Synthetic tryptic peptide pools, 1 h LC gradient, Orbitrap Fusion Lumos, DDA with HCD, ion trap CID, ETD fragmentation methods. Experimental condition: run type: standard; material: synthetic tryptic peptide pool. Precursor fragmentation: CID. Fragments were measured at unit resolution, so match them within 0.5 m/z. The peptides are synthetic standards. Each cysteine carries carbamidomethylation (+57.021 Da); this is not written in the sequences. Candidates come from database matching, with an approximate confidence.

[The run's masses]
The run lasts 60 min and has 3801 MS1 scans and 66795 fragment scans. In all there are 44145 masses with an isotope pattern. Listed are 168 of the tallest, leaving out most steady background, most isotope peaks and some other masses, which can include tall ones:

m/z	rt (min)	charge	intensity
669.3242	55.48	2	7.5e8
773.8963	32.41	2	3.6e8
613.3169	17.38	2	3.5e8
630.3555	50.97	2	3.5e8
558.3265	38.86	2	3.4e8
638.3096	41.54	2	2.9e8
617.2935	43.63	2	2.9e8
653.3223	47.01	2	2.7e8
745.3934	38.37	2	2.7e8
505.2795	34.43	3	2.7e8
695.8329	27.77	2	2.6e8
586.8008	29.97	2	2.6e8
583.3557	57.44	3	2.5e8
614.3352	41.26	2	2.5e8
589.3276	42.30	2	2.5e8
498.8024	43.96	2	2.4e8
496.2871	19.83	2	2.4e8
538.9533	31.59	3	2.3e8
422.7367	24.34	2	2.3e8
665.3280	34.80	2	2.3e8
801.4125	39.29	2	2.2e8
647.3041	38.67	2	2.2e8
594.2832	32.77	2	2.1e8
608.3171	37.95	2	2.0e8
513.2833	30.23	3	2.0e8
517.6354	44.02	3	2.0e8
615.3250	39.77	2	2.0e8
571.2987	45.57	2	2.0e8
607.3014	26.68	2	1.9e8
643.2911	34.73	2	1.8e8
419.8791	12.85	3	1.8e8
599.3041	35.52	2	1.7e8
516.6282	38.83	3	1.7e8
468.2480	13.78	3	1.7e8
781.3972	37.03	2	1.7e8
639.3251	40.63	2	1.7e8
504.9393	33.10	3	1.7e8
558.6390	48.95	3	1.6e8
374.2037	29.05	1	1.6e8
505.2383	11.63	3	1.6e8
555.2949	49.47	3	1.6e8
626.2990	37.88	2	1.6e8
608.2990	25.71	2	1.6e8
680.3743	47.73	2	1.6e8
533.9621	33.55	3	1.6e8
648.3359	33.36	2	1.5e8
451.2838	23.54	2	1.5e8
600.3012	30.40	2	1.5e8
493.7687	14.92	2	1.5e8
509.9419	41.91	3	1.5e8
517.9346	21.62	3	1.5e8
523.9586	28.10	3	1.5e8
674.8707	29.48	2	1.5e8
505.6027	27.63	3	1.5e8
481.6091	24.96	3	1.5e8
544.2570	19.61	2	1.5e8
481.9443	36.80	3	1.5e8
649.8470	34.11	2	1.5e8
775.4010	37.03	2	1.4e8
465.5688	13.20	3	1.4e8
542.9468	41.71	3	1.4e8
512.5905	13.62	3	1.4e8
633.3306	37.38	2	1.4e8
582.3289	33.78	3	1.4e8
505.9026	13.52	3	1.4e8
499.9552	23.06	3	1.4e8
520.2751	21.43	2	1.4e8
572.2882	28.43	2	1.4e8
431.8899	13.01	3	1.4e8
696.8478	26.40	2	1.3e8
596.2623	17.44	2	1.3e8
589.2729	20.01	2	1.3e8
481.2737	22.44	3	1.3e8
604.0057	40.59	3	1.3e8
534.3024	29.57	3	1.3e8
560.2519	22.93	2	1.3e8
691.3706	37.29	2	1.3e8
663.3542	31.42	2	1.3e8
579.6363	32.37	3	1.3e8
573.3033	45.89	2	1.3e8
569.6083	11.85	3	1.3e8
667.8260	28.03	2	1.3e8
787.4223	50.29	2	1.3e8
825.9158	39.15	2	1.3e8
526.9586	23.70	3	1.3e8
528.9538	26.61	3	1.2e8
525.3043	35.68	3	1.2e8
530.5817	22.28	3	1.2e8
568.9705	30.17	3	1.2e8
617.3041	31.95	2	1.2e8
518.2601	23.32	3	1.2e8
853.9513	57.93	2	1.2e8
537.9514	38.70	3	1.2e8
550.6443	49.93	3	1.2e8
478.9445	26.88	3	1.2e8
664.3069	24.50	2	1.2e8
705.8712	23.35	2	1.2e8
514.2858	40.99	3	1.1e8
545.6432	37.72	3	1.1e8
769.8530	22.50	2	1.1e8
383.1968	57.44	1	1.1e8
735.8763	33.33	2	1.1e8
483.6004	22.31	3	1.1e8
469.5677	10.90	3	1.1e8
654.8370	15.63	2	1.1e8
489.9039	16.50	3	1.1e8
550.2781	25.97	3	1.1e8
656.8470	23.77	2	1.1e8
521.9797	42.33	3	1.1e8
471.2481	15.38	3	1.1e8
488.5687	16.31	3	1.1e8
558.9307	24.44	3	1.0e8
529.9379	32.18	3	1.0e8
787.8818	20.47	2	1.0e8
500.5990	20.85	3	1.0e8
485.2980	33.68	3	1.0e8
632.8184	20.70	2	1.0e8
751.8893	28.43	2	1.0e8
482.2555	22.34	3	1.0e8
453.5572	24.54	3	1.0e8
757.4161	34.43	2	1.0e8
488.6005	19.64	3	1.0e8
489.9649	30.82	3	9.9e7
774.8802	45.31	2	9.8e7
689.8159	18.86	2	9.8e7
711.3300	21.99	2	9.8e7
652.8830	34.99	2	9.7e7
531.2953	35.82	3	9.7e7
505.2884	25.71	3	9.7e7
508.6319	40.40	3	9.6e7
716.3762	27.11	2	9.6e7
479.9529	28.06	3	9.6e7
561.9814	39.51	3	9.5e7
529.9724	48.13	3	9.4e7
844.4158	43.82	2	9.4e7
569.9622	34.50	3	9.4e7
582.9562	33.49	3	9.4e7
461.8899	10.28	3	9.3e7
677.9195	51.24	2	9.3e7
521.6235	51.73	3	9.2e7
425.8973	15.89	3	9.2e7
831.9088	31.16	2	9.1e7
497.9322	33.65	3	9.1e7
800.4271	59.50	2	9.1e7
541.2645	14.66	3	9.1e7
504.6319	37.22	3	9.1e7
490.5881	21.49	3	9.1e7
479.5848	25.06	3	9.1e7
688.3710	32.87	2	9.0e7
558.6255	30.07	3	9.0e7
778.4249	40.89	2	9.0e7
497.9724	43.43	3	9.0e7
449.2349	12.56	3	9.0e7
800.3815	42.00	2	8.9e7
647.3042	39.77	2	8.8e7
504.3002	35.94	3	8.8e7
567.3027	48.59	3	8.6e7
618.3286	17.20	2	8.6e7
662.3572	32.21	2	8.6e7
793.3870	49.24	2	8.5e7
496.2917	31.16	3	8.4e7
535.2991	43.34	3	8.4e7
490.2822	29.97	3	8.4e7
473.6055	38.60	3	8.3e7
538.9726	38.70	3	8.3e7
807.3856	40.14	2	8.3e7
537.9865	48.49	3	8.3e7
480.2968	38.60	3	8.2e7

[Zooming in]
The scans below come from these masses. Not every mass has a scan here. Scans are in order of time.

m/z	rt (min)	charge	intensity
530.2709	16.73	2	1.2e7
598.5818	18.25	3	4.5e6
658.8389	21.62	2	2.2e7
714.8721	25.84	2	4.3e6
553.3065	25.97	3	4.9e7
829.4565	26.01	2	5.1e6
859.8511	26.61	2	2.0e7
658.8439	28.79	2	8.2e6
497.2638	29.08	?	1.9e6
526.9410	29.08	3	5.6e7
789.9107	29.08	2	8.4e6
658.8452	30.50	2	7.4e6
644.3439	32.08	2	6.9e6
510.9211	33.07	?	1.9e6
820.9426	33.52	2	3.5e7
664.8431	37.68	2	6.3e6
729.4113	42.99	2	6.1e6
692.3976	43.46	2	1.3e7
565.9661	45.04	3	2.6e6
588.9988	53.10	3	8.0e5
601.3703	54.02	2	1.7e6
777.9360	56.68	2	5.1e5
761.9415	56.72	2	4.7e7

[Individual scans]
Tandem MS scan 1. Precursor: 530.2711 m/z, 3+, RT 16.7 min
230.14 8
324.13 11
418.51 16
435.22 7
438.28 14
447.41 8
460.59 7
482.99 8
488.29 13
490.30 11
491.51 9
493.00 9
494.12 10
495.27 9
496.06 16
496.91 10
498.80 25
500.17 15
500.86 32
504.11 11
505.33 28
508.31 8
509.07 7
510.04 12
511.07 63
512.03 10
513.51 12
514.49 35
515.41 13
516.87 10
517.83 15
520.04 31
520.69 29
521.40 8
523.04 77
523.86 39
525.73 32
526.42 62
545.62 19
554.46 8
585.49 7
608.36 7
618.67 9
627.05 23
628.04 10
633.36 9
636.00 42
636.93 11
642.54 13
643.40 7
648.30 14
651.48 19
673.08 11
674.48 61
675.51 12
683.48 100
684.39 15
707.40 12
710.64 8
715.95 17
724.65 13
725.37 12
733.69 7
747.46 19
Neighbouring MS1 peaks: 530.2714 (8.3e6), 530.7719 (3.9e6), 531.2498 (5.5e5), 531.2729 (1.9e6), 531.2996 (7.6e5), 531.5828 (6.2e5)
ID: unidentified

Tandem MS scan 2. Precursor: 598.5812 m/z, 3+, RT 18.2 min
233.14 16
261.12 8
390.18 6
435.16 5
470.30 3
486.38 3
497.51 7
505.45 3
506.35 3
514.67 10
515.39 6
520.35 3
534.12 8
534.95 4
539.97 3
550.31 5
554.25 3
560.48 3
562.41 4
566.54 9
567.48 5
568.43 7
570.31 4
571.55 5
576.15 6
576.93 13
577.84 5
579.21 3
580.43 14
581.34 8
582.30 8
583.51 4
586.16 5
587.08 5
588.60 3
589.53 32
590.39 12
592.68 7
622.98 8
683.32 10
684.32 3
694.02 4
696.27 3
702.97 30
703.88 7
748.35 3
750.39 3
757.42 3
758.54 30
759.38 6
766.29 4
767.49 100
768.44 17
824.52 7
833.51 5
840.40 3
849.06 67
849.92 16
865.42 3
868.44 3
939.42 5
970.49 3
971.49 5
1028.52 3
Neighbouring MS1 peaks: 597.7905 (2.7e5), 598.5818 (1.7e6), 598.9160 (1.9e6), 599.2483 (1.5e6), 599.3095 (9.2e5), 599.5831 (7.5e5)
ID: PYECSECGKTFCQK [99%]
Fragment ions:
233.14  a2
261.12  b2
390.18  b3
435.16  y3
514.67  y8++
550.31  b4
566.54  y13+++
579.21  y9++
622.98  y10++
683.32  y5
684.32  y5 M+1
702.97  y11++
748.35  b6-H2O
758.54  y12-H2O++
766.29  b6
767.49  y12++
849.06  y13++
868.44  y7
1028.52  y8

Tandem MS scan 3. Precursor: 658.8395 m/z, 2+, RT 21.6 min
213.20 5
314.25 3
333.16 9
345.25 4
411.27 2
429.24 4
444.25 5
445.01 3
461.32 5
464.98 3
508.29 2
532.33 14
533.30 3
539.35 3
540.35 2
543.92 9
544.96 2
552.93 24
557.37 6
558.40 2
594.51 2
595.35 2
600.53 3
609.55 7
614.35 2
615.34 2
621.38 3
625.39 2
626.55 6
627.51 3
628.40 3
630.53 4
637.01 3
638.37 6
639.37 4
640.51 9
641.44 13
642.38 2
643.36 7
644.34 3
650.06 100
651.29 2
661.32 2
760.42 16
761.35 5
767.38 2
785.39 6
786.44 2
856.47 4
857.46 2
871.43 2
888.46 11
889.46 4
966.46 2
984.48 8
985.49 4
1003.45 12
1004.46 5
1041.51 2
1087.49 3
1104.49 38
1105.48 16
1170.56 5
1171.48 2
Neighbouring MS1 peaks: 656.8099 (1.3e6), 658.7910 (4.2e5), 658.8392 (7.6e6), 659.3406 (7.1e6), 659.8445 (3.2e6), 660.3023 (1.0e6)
ID: VLTDQVEAQGEK [99%]
Fragment ions:
213.20  b2
314.25  b3
333.16  y3
411.27  b4-H2O
429.24  b4
444.25  y4-NH3
461.32  y4
532.33  y5
533.30  y5 M+1
539.35  b5-H2O
543.92  y10-H2O++
552.93  y10++
557.37  b5
558.40  b5 M+1
638.37  b6-H2O
643.36  y6-H2O
650.06  precursor-H2O++
760.42  y7
761.35  y7 M+1
767.38  b7-H2O
785.39  b7
786.44  b7 M+1
856.47  b8
857.46  b8 M+1
871.43  y8-NH3
888.46  y8
889.46  y8 M+1
966.46  b9-H2O
984.48  b9
1003.45  y9
1004.46  y9 M+1
1041.51  b10
1087.49  y10-NH3
1104.49  y10
1105.48  y10 M+1
1170.56  b11
1171.48  b11 M+1

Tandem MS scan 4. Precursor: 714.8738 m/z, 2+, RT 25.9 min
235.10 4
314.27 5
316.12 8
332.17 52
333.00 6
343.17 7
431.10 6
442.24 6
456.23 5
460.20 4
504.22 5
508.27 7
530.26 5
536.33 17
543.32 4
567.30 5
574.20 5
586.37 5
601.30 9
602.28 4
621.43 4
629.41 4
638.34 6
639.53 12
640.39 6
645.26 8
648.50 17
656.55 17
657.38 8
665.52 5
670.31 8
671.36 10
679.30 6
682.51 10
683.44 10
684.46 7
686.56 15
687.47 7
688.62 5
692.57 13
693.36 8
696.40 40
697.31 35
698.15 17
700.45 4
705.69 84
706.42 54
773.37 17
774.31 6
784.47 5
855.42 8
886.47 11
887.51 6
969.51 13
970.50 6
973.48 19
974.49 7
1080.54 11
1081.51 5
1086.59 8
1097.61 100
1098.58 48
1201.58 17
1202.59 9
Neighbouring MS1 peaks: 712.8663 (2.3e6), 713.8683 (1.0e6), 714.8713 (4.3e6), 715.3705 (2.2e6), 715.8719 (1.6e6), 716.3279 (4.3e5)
ID: VQDLSLKANQPTD [99%]
Fragment ions:
235.10  y2
332.17  y3
343.17  b3
442.24  y4-H2O
456.23  b4
460.20  y4
543.32  b5
574.20  y5
601.30  y11++
638.34  b6-H2O
645.26  y6
648.50  b12++
656.55  y12-H2O++ or b6
665.52  y12++
705.69  precursor-H2O++
773.37  y7
774.31  y7 M+1
784.47  b7
855.42  b8
886.47  y8
887.51  y8 M+1
969.51  b9
970.50  b9 M+1
973.48  y9
974.49  y9 M+1
1080.54  b10-NH3
1081.51  b10-NH3 M+1
1086.59  y10
1097.61  b10
1098.58  b10 M+1
1201.58  y11
1202.59  y11 M+1

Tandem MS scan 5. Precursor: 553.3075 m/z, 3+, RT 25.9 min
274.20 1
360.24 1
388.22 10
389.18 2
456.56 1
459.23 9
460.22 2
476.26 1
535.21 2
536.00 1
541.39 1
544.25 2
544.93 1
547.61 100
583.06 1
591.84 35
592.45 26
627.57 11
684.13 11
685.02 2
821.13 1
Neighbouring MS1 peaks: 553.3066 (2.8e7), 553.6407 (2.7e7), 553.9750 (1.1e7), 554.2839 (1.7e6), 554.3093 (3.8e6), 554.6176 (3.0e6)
ID: QYLAPRPVEQSTIR [90%]
Fragment ions:
388.22  b3-NH3
459.23  b4-NH3 or y4-NH3
547.61  precursor-H2O+++
591.84  y10++ or b10++
627.57  y11++
684.13  y12++

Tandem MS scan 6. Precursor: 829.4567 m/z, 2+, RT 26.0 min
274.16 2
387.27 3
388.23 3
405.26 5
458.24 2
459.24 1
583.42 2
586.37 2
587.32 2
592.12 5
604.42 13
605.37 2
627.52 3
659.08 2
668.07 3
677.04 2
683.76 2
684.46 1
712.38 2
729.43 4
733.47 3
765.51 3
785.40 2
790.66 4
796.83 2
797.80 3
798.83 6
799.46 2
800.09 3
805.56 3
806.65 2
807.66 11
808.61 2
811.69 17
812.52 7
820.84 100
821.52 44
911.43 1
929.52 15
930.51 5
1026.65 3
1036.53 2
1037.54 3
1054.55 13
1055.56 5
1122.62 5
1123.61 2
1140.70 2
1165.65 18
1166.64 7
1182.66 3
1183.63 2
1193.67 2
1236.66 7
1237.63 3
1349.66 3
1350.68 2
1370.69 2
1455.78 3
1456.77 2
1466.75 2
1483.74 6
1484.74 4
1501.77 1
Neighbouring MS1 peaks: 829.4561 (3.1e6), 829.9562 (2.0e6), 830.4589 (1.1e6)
ID: QYLAPRPVEQSTIR [99%]
Fragment ions:
274.16  b2-H2O
387.27  b3-H2O
388.23  b3-NH3
405.26  b3
587.32  y5-NH3
604.42  y5
605.37  y5 M+1
627.52  y11++
712.38  b6-NH3
729.43  b6
733.47  y6
765.51  y13++
820.84  precursor-H2O++
929.52  y8
930.51  y8 M+1
1026.65  a9
1036.53  b9-H2O
1037.54  b9-NH3
1054.55  b9
1055.56  b9 M+1
1165.65  b10-NH3 or y10-NH3
1236.66  y11-NH3
1237.63  y11-NH3 M+1
1370.69  b12
1455.78  a13
1466.75  b13-NH3
1483.74  b13
1484.74  b13 M+1

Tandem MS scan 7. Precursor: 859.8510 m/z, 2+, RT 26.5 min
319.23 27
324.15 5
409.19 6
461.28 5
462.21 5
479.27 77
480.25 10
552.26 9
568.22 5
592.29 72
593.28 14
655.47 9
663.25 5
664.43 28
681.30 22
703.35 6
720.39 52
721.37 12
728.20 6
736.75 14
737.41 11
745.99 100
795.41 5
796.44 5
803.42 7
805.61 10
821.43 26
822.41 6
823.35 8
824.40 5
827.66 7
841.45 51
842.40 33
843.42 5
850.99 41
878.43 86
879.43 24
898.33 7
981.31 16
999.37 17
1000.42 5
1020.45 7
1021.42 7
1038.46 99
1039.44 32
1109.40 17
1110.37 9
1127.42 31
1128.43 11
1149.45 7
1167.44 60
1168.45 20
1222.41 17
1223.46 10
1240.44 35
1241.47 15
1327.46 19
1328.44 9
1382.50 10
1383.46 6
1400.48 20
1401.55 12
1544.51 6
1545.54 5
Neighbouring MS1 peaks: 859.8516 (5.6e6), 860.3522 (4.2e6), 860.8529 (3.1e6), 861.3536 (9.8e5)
ID: LDYCECGTQLCGSR [99%]
Fragment ions:
319.23  y3
461.28  y4-H2O
462.21  y4-NH3
479.27  y4
480.25  y4 M+1
552.26  b4
592.29  y5
593.28  y5 M+1
655.47  y11-H2O++
663.25  b5-H2O
664.43  y11++
681.30  b5
703.35  y6-NH3
720.39  y6
721.37  y6 M+1
745.99  y12++
821.43  y7
822.41  y7 M+1
823.35  b6-H2O
824.40  b6-H2O M+1
841.45  b6
842.40  b6 M+1
850.99  precursor-H2O++
878.43  y8
879.43  y8 M+1
898.33  b7
981.31  b8-H2O
999.37  b8
1000.42  b8 M+1
1020.45  y9-H2O
1021.42  y9-NH3
1038.46  y9
1039.44  y9 M+1
1109.40  b9-H2O
1127.42  b9
1128.43  b9 M+1
1149.45  y10-H2O
1167.44  y10
1168.45  y10 M+1
1222.41  b10-H2O
1240.44  b10
1241.47  b10 M+1
1327.46  y11
1328.44  y11 M+1
1382.50  b11-H2O
1400.48  b11
1401.55  b11 M+1
1544.51  b13
1545.54  b13 M+1

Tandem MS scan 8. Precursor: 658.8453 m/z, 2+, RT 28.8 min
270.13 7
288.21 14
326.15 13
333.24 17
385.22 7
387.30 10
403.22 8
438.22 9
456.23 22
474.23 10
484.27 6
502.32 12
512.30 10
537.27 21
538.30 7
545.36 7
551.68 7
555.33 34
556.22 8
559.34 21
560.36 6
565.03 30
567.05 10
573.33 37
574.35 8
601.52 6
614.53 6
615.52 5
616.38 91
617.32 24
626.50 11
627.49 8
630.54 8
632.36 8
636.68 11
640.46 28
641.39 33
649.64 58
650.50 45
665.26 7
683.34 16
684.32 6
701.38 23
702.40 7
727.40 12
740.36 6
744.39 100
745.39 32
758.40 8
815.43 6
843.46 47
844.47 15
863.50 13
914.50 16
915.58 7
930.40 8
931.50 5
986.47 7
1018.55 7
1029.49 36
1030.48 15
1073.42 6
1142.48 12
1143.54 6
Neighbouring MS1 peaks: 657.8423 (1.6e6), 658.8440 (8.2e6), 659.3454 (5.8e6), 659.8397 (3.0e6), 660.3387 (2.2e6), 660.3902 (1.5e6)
ID: STVDAVQGGRDVL [95%]
Fragment ions:
270.13  b3-H2O
288.21  b3
385.22  b4-H2O
403.22  b4
456.23  b5-H2O
474.23  b5
484.27  y4-H2O
502.32  y4
545.36  a6
555.33  b6-H2O
556.22  b6-H2O M+1
559.34  y5
560.36  y5 M+1
565.03  y11++
573.33  b6
574.35  b6 M+1
616.38  y6
617.32  y6 M+1
649.64  precursor-H2O++
683.34  b7-H2O
701.38  b7
702.40  b7 M+1
727.40  y7-NH3
740.36  b8-H2O
744.39  y7
745.39  y7 M+1
758.40  b8
815.43  b9
843.46  y8
844.47  y8 M+1
914.50  y9
915.58  y9 M+1
1029.49  y10
1030.48  y10 M+1

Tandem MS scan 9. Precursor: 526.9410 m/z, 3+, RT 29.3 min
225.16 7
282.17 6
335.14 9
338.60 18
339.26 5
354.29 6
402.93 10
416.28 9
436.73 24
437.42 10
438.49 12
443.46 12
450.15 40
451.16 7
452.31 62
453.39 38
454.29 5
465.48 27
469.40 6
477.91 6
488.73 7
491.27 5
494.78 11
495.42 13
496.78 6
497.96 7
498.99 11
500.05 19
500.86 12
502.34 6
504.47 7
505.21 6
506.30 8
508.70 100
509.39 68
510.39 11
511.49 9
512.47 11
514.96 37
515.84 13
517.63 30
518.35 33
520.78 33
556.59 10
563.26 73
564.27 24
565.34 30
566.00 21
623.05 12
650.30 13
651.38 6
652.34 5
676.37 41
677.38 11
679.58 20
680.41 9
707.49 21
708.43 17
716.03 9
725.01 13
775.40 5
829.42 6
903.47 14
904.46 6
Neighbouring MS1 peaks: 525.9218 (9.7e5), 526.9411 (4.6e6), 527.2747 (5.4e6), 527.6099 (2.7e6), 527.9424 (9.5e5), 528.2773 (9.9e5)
ID: SHLPSQGPVIIDCR [99%]
Fragment ions:
225.16  b2
282.17  y4++
335.14  y2
354.29  b7++
402.93  b8++
436.73  y7++
443.46  b9-H2O++
450.15  y3
451.16  y3 M+1
452.31  b9++
465.48  y8++
508.70  b10++
563.26  y4
564.27  y4 M+1
565.34  b11++
623.05  b12++
650.30  b6
651.38  b6 M+1
676.37  y5
677.38  y5 M+1
707.49  b7
775.40  y6
903.47  b9
904.46  b9 M+1

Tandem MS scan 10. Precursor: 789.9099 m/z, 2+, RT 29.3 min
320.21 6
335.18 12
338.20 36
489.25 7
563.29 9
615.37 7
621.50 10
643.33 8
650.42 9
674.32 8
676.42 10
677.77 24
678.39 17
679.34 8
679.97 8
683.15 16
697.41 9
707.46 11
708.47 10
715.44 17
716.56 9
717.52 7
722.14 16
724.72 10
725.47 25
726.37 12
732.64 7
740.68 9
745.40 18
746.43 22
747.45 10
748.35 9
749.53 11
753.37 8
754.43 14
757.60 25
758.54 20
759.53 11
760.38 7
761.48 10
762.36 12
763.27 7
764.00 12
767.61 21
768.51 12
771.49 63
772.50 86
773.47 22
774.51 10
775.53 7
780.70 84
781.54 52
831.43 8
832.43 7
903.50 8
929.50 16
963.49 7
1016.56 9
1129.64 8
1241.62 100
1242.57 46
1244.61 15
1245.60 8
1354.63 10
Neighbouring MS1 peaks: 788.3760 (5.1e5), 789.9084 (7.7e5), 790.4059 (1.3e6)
The same neutral mass as scan 9, in a different charge state and at about the same time. Recurring here: scan 9's b6, b7, b9, y2, y4 and y5.
ID: SHLPSQGPVIIDCR [99%]
Fragment ions:
320.21  b3-H2O
335.18  y2
338.20  b3
563.29  y4
621.50  y11++
650.42  b6
676.42  y5
707.46  b7
746.43  y13++
780.70  precursor-H2O++
903.50  b9
929.50  y8
1016.56  b10
1129.64  b11
1241.62  y11
1242.57  y11 M+1
1244.61  b12
1245.60  b12 M+1
1354.63  y12

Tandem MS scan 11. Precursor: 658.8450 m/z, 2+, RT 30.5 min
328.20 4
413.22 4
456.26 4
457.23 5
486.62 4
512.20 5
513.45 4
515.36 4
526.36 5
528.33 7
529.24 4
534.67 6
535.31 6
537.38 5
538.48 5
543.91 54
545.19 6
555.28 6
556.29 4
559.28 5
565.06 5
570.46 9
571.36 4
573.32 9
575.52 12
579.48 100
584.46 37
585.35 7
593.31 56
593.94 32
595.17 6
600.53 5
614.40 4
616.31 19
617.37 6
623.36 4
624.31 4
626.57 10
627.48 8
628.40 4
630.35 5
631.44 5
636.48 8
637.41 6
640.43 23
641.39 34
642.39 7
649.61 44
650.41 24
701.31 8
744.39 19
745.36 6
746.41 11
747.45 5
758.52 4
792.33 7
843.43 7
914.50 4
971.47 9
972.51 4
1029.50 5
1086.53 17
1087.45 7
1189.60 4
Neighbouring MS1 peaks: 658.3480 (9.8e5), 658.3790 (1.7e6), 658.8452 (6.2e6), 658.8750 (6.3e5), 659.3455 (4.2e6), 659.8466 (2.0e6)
The same precursor as scan 8, but 2 min later. Recurring here: that scan's b6, b7, y5, y6, y7, y8, y9 and y10.
ID: STVDAVQGGRDVL [99%]
Fragment ions:
328.20  y3-H2O
456.26  b5-H2O
543.91  b11++
555.28  b6-H2O
559.28  y5
573.32  b6
593.31  b12++
616.31  y6
617.37  y6 M+1
649.61  precursor-H2O++
701.31  b7
744.39  y7
745.36  y7 M+1
843.43  y8
914.50  y9
971.47  b10
972.51  b10 M+1
1029.50  y10
1086.53  b11
1087.45  b11 M+1

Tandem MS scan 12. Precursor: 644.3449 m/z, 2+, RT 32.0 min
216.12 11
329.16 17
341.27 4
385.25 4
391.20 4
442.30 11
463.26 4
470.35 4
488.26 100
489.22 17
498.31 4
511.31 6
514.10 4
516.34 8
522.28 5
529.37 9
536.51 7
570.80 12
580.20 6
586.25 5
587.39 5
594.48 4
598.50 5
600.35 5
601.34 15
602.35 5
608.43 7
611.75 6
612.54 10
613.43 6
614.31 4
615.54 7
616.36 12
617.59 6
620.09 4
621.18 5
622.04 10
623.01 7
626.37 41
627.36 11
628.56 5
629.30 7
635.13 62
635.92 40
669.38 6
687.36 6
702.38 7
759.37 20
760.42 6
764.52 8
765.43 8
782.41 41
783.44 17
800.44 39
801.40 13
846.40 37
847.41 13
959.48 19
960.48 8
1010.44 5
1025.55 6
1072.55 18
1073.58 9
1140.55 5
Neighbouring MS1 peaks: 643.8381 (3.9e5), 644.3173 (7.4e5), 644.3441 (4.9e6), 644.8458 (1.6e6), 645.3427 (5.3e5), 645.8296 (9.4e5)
ID: SQLLSGTLPKDE [50%]; SQILSGTLPKDE [50%]
Fragment ions, assuming the first:
216.12  b2
329.16  b3
391.20  y3
442.30  b4
488.26  y4
489.22  y4 M+1
511.31  b5-H2O
529.37  b5
570.80  b11++
586.25  b6
601.34  y5
602.35  y5 M+1
635.13  precursor-H2O++
669.38  b7-H2O
687.36  b7
702.38  y6
759.37  y7
760.42  y7 M+1
782.41  b8-H2O
800.44  b8
801.40  b8 M+1
846.40  y8
847.41  y8 M+1
959.48  y9
960.48  y9 M+1
1025.55  b10
1072.55  y10
1073.58  y10 M+1
1140.55  b11

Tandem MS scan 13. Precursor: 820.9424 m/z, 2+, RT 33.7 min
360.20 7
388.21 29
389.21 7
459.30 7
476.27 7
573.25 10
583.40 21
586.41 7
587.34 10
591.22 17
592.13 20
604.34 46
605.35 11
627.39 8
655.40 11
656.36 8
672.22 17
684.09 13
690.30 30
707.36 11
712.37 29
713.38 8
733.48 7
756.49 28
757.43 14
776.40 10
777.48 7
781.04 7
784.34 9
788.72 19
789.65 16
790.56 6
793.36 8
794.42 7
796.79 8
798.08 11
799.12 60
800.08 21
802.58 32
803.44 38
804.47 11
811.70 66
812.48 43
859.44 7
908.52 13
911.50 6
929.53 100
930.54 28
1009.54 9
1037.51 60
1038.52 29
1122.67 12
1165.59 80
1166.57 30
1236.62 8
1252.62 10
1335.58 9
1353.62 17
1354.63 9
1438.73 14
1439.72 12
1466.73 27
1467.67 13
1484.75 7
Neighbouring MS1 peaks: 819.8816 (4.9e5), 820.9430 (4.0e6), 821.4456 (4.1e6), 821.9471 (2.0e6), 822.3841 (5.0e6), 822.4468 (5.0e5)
Compared with scan 6, this peptide measures about 17.03 Da lighter. Shared peaks include scan 6's y5, y6, y8 and y11++. Moved by the same mass: scan 6's b3 to 388.21, b6 to 712.37, b9 to 1037.51, b12 to 1353.62, b13 to 1466.73.
ID: [-17.0265]-QYLAPRPVEQSTIR [99%]
Fragment ions:
360.20  a3
388.21  b3
389.21  y3
476.27  y4
586.41  y5-H2O
587.34  y5-NH3
604.34  y5
605.35  y5 M+1
627.39  y11++
684.09  y12++
712.37  b6
713.38  b6 M+1
733.48  y6
756.49  y13-H2O++
811.70  precursor-H2O++
908.52  b8
911.50  y8-H2O
929.53  y8
930.54  y8 M+1
1009.54  a9
1037.51  b9
1038.52  b9 M+1
1165.59  b10
1166.57  b10 M+1
1236.62  y11-NH3
1252.62  b11
1335.58  b12-H2O
1353.62  b12
1354.63  b12 M+1
1438.73  a13
1466.73  b13
1467.67  b13 M+1

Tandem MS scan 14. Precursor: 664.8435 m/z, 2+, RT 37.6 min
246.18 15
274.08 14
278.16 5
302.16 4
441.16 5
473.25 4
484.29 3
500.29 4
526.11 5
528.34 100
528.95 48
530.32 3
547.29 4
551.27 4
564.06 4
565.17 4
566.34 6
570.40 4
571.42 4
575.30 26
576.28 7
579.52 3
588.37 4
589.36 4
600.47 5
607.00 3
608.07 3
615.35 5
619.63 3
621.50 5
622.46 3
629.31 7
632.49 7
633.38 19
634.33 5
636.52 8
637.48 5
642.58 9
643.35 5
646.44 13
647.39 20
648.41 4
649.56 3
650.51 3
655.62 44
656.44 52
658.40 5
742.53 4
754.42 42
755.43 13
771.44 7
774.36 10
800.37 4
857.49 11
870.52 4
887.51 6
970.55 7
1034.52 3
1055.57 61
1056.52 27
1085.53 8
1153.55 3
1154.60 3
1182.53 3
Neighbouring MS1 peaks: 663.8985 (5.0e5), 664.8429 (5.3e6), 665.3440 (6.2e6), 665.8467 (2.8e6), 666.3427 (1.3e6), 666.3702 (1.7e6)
ID: CIPGFPGAPSAVR [98%]
Fragment ions:
246.18  a2
274.08  b2
528.34  y11++
547.29  a5
575.30  b5
576.28  b5 M+1
600.47  y6
655.62  precursor-H2O++
754.42  y8
755.43  y8 M+1
800.37  b8
1055.57  y11
1056.52  y11 M+1
1154.60  b12

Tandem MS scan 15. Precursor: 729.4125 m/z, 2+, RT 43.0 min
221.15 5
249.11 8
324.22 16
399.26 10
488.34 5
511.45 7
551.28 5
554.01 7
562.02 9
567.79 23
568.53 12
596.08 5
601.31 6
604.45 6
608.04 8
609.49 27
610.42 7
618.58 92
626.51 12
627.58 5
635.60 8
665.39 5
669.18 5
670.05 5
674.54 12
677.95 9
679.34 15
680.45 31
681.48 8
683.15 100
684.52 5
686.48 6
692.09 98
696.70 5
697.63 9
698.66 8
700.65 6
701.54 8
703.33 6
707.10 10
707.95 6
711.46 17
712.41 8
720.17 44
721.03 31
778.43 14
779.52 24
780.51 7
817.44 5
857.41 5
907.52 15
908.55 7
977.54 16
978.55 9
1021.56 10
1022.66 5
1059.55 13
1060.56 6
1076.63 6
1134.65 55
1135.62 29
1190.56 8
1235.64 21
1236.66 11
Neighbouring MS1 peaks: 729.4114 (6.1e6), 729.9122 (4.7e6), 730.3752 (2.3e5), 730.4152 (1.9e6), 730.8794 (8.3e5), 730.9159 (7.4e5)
ID: LERPAIVQNITFG [99%]
Fragment ions:
324.22  y3
399.26  b3
551.28  y5
618.58  b11++
679.34  y6
680.45  b6
681.48  b6 M+1
692.09  b12++
720.17  precursor-H2O++
778.43  y7
779.52  b7
780.51  b7 M+1
907.52  b8
908.55  b8 M+1
1021.56  b9
1022.66  b9 M+1
1059.55  y10
1060.56  y10 M+1
1134.65  b10
1135.62  b10 M+1
1235.64  b11
1236.66  b11 M+1

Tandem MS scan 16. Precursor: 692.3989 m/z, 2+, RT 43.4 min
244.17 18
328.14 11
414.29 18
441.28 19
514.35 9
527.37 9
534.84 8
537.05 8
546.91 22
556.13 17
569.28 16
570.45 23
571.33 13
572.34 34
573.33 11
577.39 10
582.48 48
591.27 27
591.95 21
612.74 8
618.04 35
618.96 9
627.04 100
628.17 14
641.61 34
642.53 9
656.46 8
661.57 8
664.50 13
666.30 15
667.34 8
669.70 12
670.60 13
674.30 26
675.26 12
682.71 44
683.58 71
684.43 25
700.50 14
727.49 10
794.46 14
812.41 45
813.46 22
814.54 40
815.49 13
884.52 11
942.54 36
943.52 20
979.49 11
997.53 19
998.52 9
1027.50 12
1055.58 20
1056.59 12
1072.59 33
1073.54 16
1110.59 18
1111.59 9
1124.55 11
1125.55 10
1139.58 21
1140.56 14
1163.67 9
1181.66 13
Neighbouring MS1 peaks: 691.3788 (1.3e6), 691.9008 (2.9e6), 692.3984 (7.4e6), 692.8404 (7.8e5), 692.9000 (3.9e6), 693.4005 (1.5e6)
ID: EEIKALQGQLAAL [99%]
Fragment ions:
571.33  b5
572.34  y6
573.33  y6 M+1
627.04  b12++
666.30  b6-H2O
683.58  precursor-H2O++
700.50  y7
794.46  b7-H2O
812.41  b7
813.46  y8
884.52  y9
979.49  b9-H2O
997.53  b9
998.52  b9 M+1
1110.59  b10
1111.59  b10 M+1
1163.67  b11-H2O
1181.66  b11

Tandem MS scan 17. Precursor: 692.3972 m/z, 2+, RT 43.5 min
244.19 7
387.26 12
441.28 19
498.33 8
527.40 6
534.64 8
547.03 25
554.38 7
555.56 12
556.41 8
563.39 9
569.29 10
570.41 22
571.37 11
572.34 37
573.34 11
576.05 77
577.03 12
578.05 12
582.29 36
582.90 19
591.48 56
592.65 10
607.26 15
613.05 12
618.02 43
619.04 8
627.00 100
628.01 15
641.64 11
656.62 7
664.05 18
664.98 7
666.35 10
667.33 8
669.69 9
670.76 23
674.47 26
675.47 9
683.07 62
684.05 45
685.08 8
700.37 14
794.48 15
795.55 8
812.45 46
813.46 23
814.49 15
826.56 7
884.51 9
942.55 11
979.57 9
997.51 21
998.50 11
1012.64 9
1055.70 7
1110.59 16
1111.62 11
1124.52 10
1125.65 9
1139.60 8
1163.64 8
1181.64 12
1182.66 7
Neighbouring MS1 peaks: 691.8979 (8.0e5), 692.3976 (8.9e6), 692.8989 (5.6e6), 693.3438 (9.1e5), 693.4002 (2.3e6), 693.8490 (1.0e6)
The same precursor as scan 16 and at about the same time. Recurring here: that scan's b9, b10, b11, b12++, y6, y7, y8 and y9.
ID: EEIKALQGQLAAL [99%]
Fragment ions:
387.26  y4
498.33  y5-NH3
563.39  y11++
572.34  y6
573.34  y6 M+1
591.48  b11++
627.00  b12++
666.35  b6-H2O
683.07  precursor-H2O++
700.37  y7
794.48  b7-H2O
795.55  b7-H2O M+1
812.45  b7
813.46  y8
814.49  y8 M+1
884.51  y9
979.57  b9-H2O
997.51  b9
998.50  b9 M+1
1012.64  y10
1110.59  b10
1111.62  b10 M+1
1125.65  y11
1163.64  b11-H2O
1181.64  b11
1182.66  b11 M+1

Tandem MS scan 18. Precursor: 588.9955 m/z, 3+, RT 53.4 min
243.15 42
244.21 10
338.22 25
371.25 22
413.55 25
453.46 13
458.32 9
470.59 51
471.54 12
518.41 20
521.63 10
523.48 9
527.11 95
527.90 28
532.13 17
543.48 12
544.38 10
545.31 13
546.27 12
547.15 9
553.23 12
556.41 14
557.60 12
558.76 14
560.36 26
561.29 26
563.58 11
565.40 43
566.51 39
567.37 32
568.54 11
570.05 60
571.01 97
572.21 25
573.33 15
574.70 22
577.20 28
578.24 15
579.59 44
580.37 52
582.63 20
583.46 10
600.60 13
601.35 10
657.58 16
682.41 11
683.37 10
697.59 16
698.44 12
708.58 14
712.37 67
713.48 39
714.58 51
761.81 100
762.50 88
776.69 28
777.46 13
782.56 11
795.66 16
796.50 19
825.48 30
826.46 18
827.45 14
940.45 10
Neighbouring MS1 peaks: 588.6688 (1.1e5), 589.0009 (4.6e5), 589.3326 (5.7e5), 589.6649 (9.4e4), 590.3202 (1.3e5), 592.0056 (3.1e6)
ID: KEIPPN[+0.9840]FLLFNLYR [90%]
Fragment ions:
338.22  y2
371.25  b3
527.11  b9++
543.48  y8++
565.40  b5 or y4
712.37  y5
713.48  y5 M+1
714.58  b12++
825.48  y6
826.46  y6 M+1
940.45  b8

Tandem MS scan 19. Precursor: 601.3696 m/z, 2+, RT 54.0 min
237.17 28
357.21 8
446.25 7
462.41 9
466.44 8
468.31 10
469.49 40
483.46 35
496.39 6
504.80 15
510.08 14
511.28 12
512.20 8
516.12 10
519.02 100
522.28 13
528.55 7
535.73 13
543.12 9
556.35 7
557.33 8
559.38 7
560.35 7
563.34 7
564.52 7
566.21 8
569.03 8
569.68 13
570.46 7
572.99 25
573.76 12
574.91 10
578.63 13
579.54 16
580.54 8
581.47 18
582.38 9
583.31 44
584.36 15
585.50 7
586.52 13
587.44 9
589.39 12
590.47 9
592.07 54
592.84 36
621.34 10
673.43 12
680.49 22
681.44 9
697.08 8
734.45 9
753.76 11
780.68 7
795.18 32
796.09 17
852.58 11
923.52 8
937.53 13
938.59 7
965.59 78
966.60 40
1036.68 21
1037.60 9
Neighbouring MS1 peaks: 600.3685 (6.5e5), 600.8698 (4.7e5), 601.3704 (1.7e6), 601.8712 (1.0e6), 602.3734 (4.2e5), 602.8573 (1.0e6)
ID: VRLVIVDGIAF [99%]
Fragment ions:
237.17  y2
468.31  b4
483.46  b9++
519.02  b10++
522.28  y5
563.34  b5-H2O
581.47  b5
592.07  precursor-H2O++
621.34  y6
680.49  b6
681.44  b6 M+1
734.45  y7
852.58  b8
965.59  b9
966.60  b9 M+1
1036.68  b10
1037.60  b10 M+1

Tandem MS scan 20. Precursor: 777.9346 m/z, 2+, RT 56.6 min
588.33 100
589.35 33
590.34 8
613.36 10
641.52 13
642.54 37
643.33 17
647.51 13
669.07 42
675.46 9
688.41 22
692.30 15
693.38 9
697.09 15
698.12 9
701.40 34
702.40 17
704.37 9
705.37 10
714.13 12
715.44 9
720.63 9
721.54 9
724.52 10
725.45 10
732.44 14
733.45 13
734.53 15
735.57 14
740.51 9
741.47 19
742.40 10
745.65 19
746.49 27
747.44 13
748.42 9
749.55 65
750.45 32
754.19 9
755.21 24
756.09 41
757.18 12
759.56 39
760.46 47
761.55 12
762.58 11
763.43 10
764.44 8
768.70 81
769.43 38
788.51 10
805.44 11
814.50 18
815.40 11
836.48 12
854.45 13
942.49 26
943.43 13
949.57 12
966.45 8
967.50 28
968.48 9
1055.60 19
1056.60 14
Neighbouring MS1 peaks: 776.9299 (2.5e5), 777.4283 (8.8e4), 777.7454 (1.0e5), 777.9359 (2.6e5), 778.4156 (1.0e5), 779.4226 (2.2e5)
ID: W[+31.9898]PALLQLIPASGTR [40%]
Fragment ions:
588.33  y6
589.35  y6 M+1
613.36  b5
669.07  y13++
701.40  y7
702.40  y7 M+1
741.47  b6
742.40  b6 M+1
768.70  precursor-H2O++
814.50  y8
815.40  y8 M+1
836.48  b7-H2O
854.45  b7
942.49  y9
943.43  y9 M+1
949.57  b8-H2O
967.50  b8
968.48  b8 M+1
1055.60  y10
1056.60  y10 M+1

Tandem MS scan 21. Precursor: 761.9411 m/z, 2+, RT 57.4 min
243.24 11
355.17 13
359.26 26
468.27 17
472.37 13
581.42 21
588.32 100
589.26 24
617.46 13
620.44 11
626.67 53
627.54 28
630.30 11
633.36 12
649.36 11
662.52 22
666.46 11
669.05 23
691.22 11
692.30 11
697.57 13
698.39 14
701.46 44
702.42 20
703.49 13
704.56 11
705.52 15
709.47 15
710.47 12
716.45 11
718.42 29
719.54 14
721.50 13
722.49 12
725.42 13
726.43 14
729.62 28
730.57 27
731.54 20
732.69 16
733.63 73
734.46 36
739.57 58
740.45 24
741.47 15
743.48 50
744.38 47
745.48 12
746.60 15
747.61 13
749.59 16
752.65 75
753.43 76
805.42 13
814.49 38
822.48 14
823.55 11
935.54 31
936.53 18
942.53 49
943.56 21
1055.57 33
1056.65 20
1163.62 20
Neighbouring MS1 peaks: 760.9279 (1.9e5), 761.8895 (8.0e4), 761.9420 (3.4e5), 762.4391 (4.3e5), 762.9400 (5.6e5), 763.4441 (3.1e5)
ID: WPALLQLIPASGTR [99%]
Fragment ions:
355.17  b3
468.27  b4
581.42  b5
588.32  y6
589.26  y6 M+1
620.44  y12++
669.05  y13++
692.30  b6-NH3
701.46  y7
702.42  y7 M+1
709.47  b6
753.43  precursor-H2O++
805.42  b7-NH3
814.49  y8
822.48  b7
935.54  b8
936.53  b8 M+1
942.53  y9
943.56  y9 M+1
1055.57  y10
1056.65  y10 M+1

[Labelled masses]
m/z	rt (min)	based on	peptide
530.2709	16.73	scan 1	unknown
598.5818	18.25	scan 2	PYECSECGKTFCQK
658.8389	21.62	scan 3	VLTDQVEAQGEK
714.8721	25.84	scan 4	VQDLSLKANQPTD
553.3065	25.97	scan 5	QYLAPRPVEQSTIR
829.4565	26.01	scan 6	QYLAPRPVEQSTIR
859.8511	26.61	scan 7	LDYCECGTQLCGSR
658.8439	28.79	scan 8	STVDAVQGGRDVL
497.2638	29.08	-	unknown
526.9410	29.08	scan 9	SHLPSQGPVIIDCR
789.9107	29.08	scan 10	SHLPSQGPVIIDCR
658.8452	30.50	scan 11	STVDAVQGGRDVL
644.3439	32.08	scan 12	SQLLSGTLPKDE (I or L uncertain)
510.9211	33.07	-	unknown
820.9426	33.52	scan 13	[-17.0265]-QYLAPRPVEQSTIR
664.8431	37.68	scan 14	CIPGFPGAPSAVR
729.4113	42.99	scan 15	LERPAIVQNITFG
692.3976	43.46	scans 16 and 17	EEIKALQGQLAAL
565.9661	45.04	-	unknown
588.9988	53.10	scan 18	KEIPPN[+0.9840]FLLFNLYR
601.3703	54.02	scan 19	VRLVIVDGIAF
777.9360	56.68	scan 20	W[+31.9898]PALLQLIPASGTR (only a guess)
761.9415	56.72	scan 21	WPALLQLIPASGTR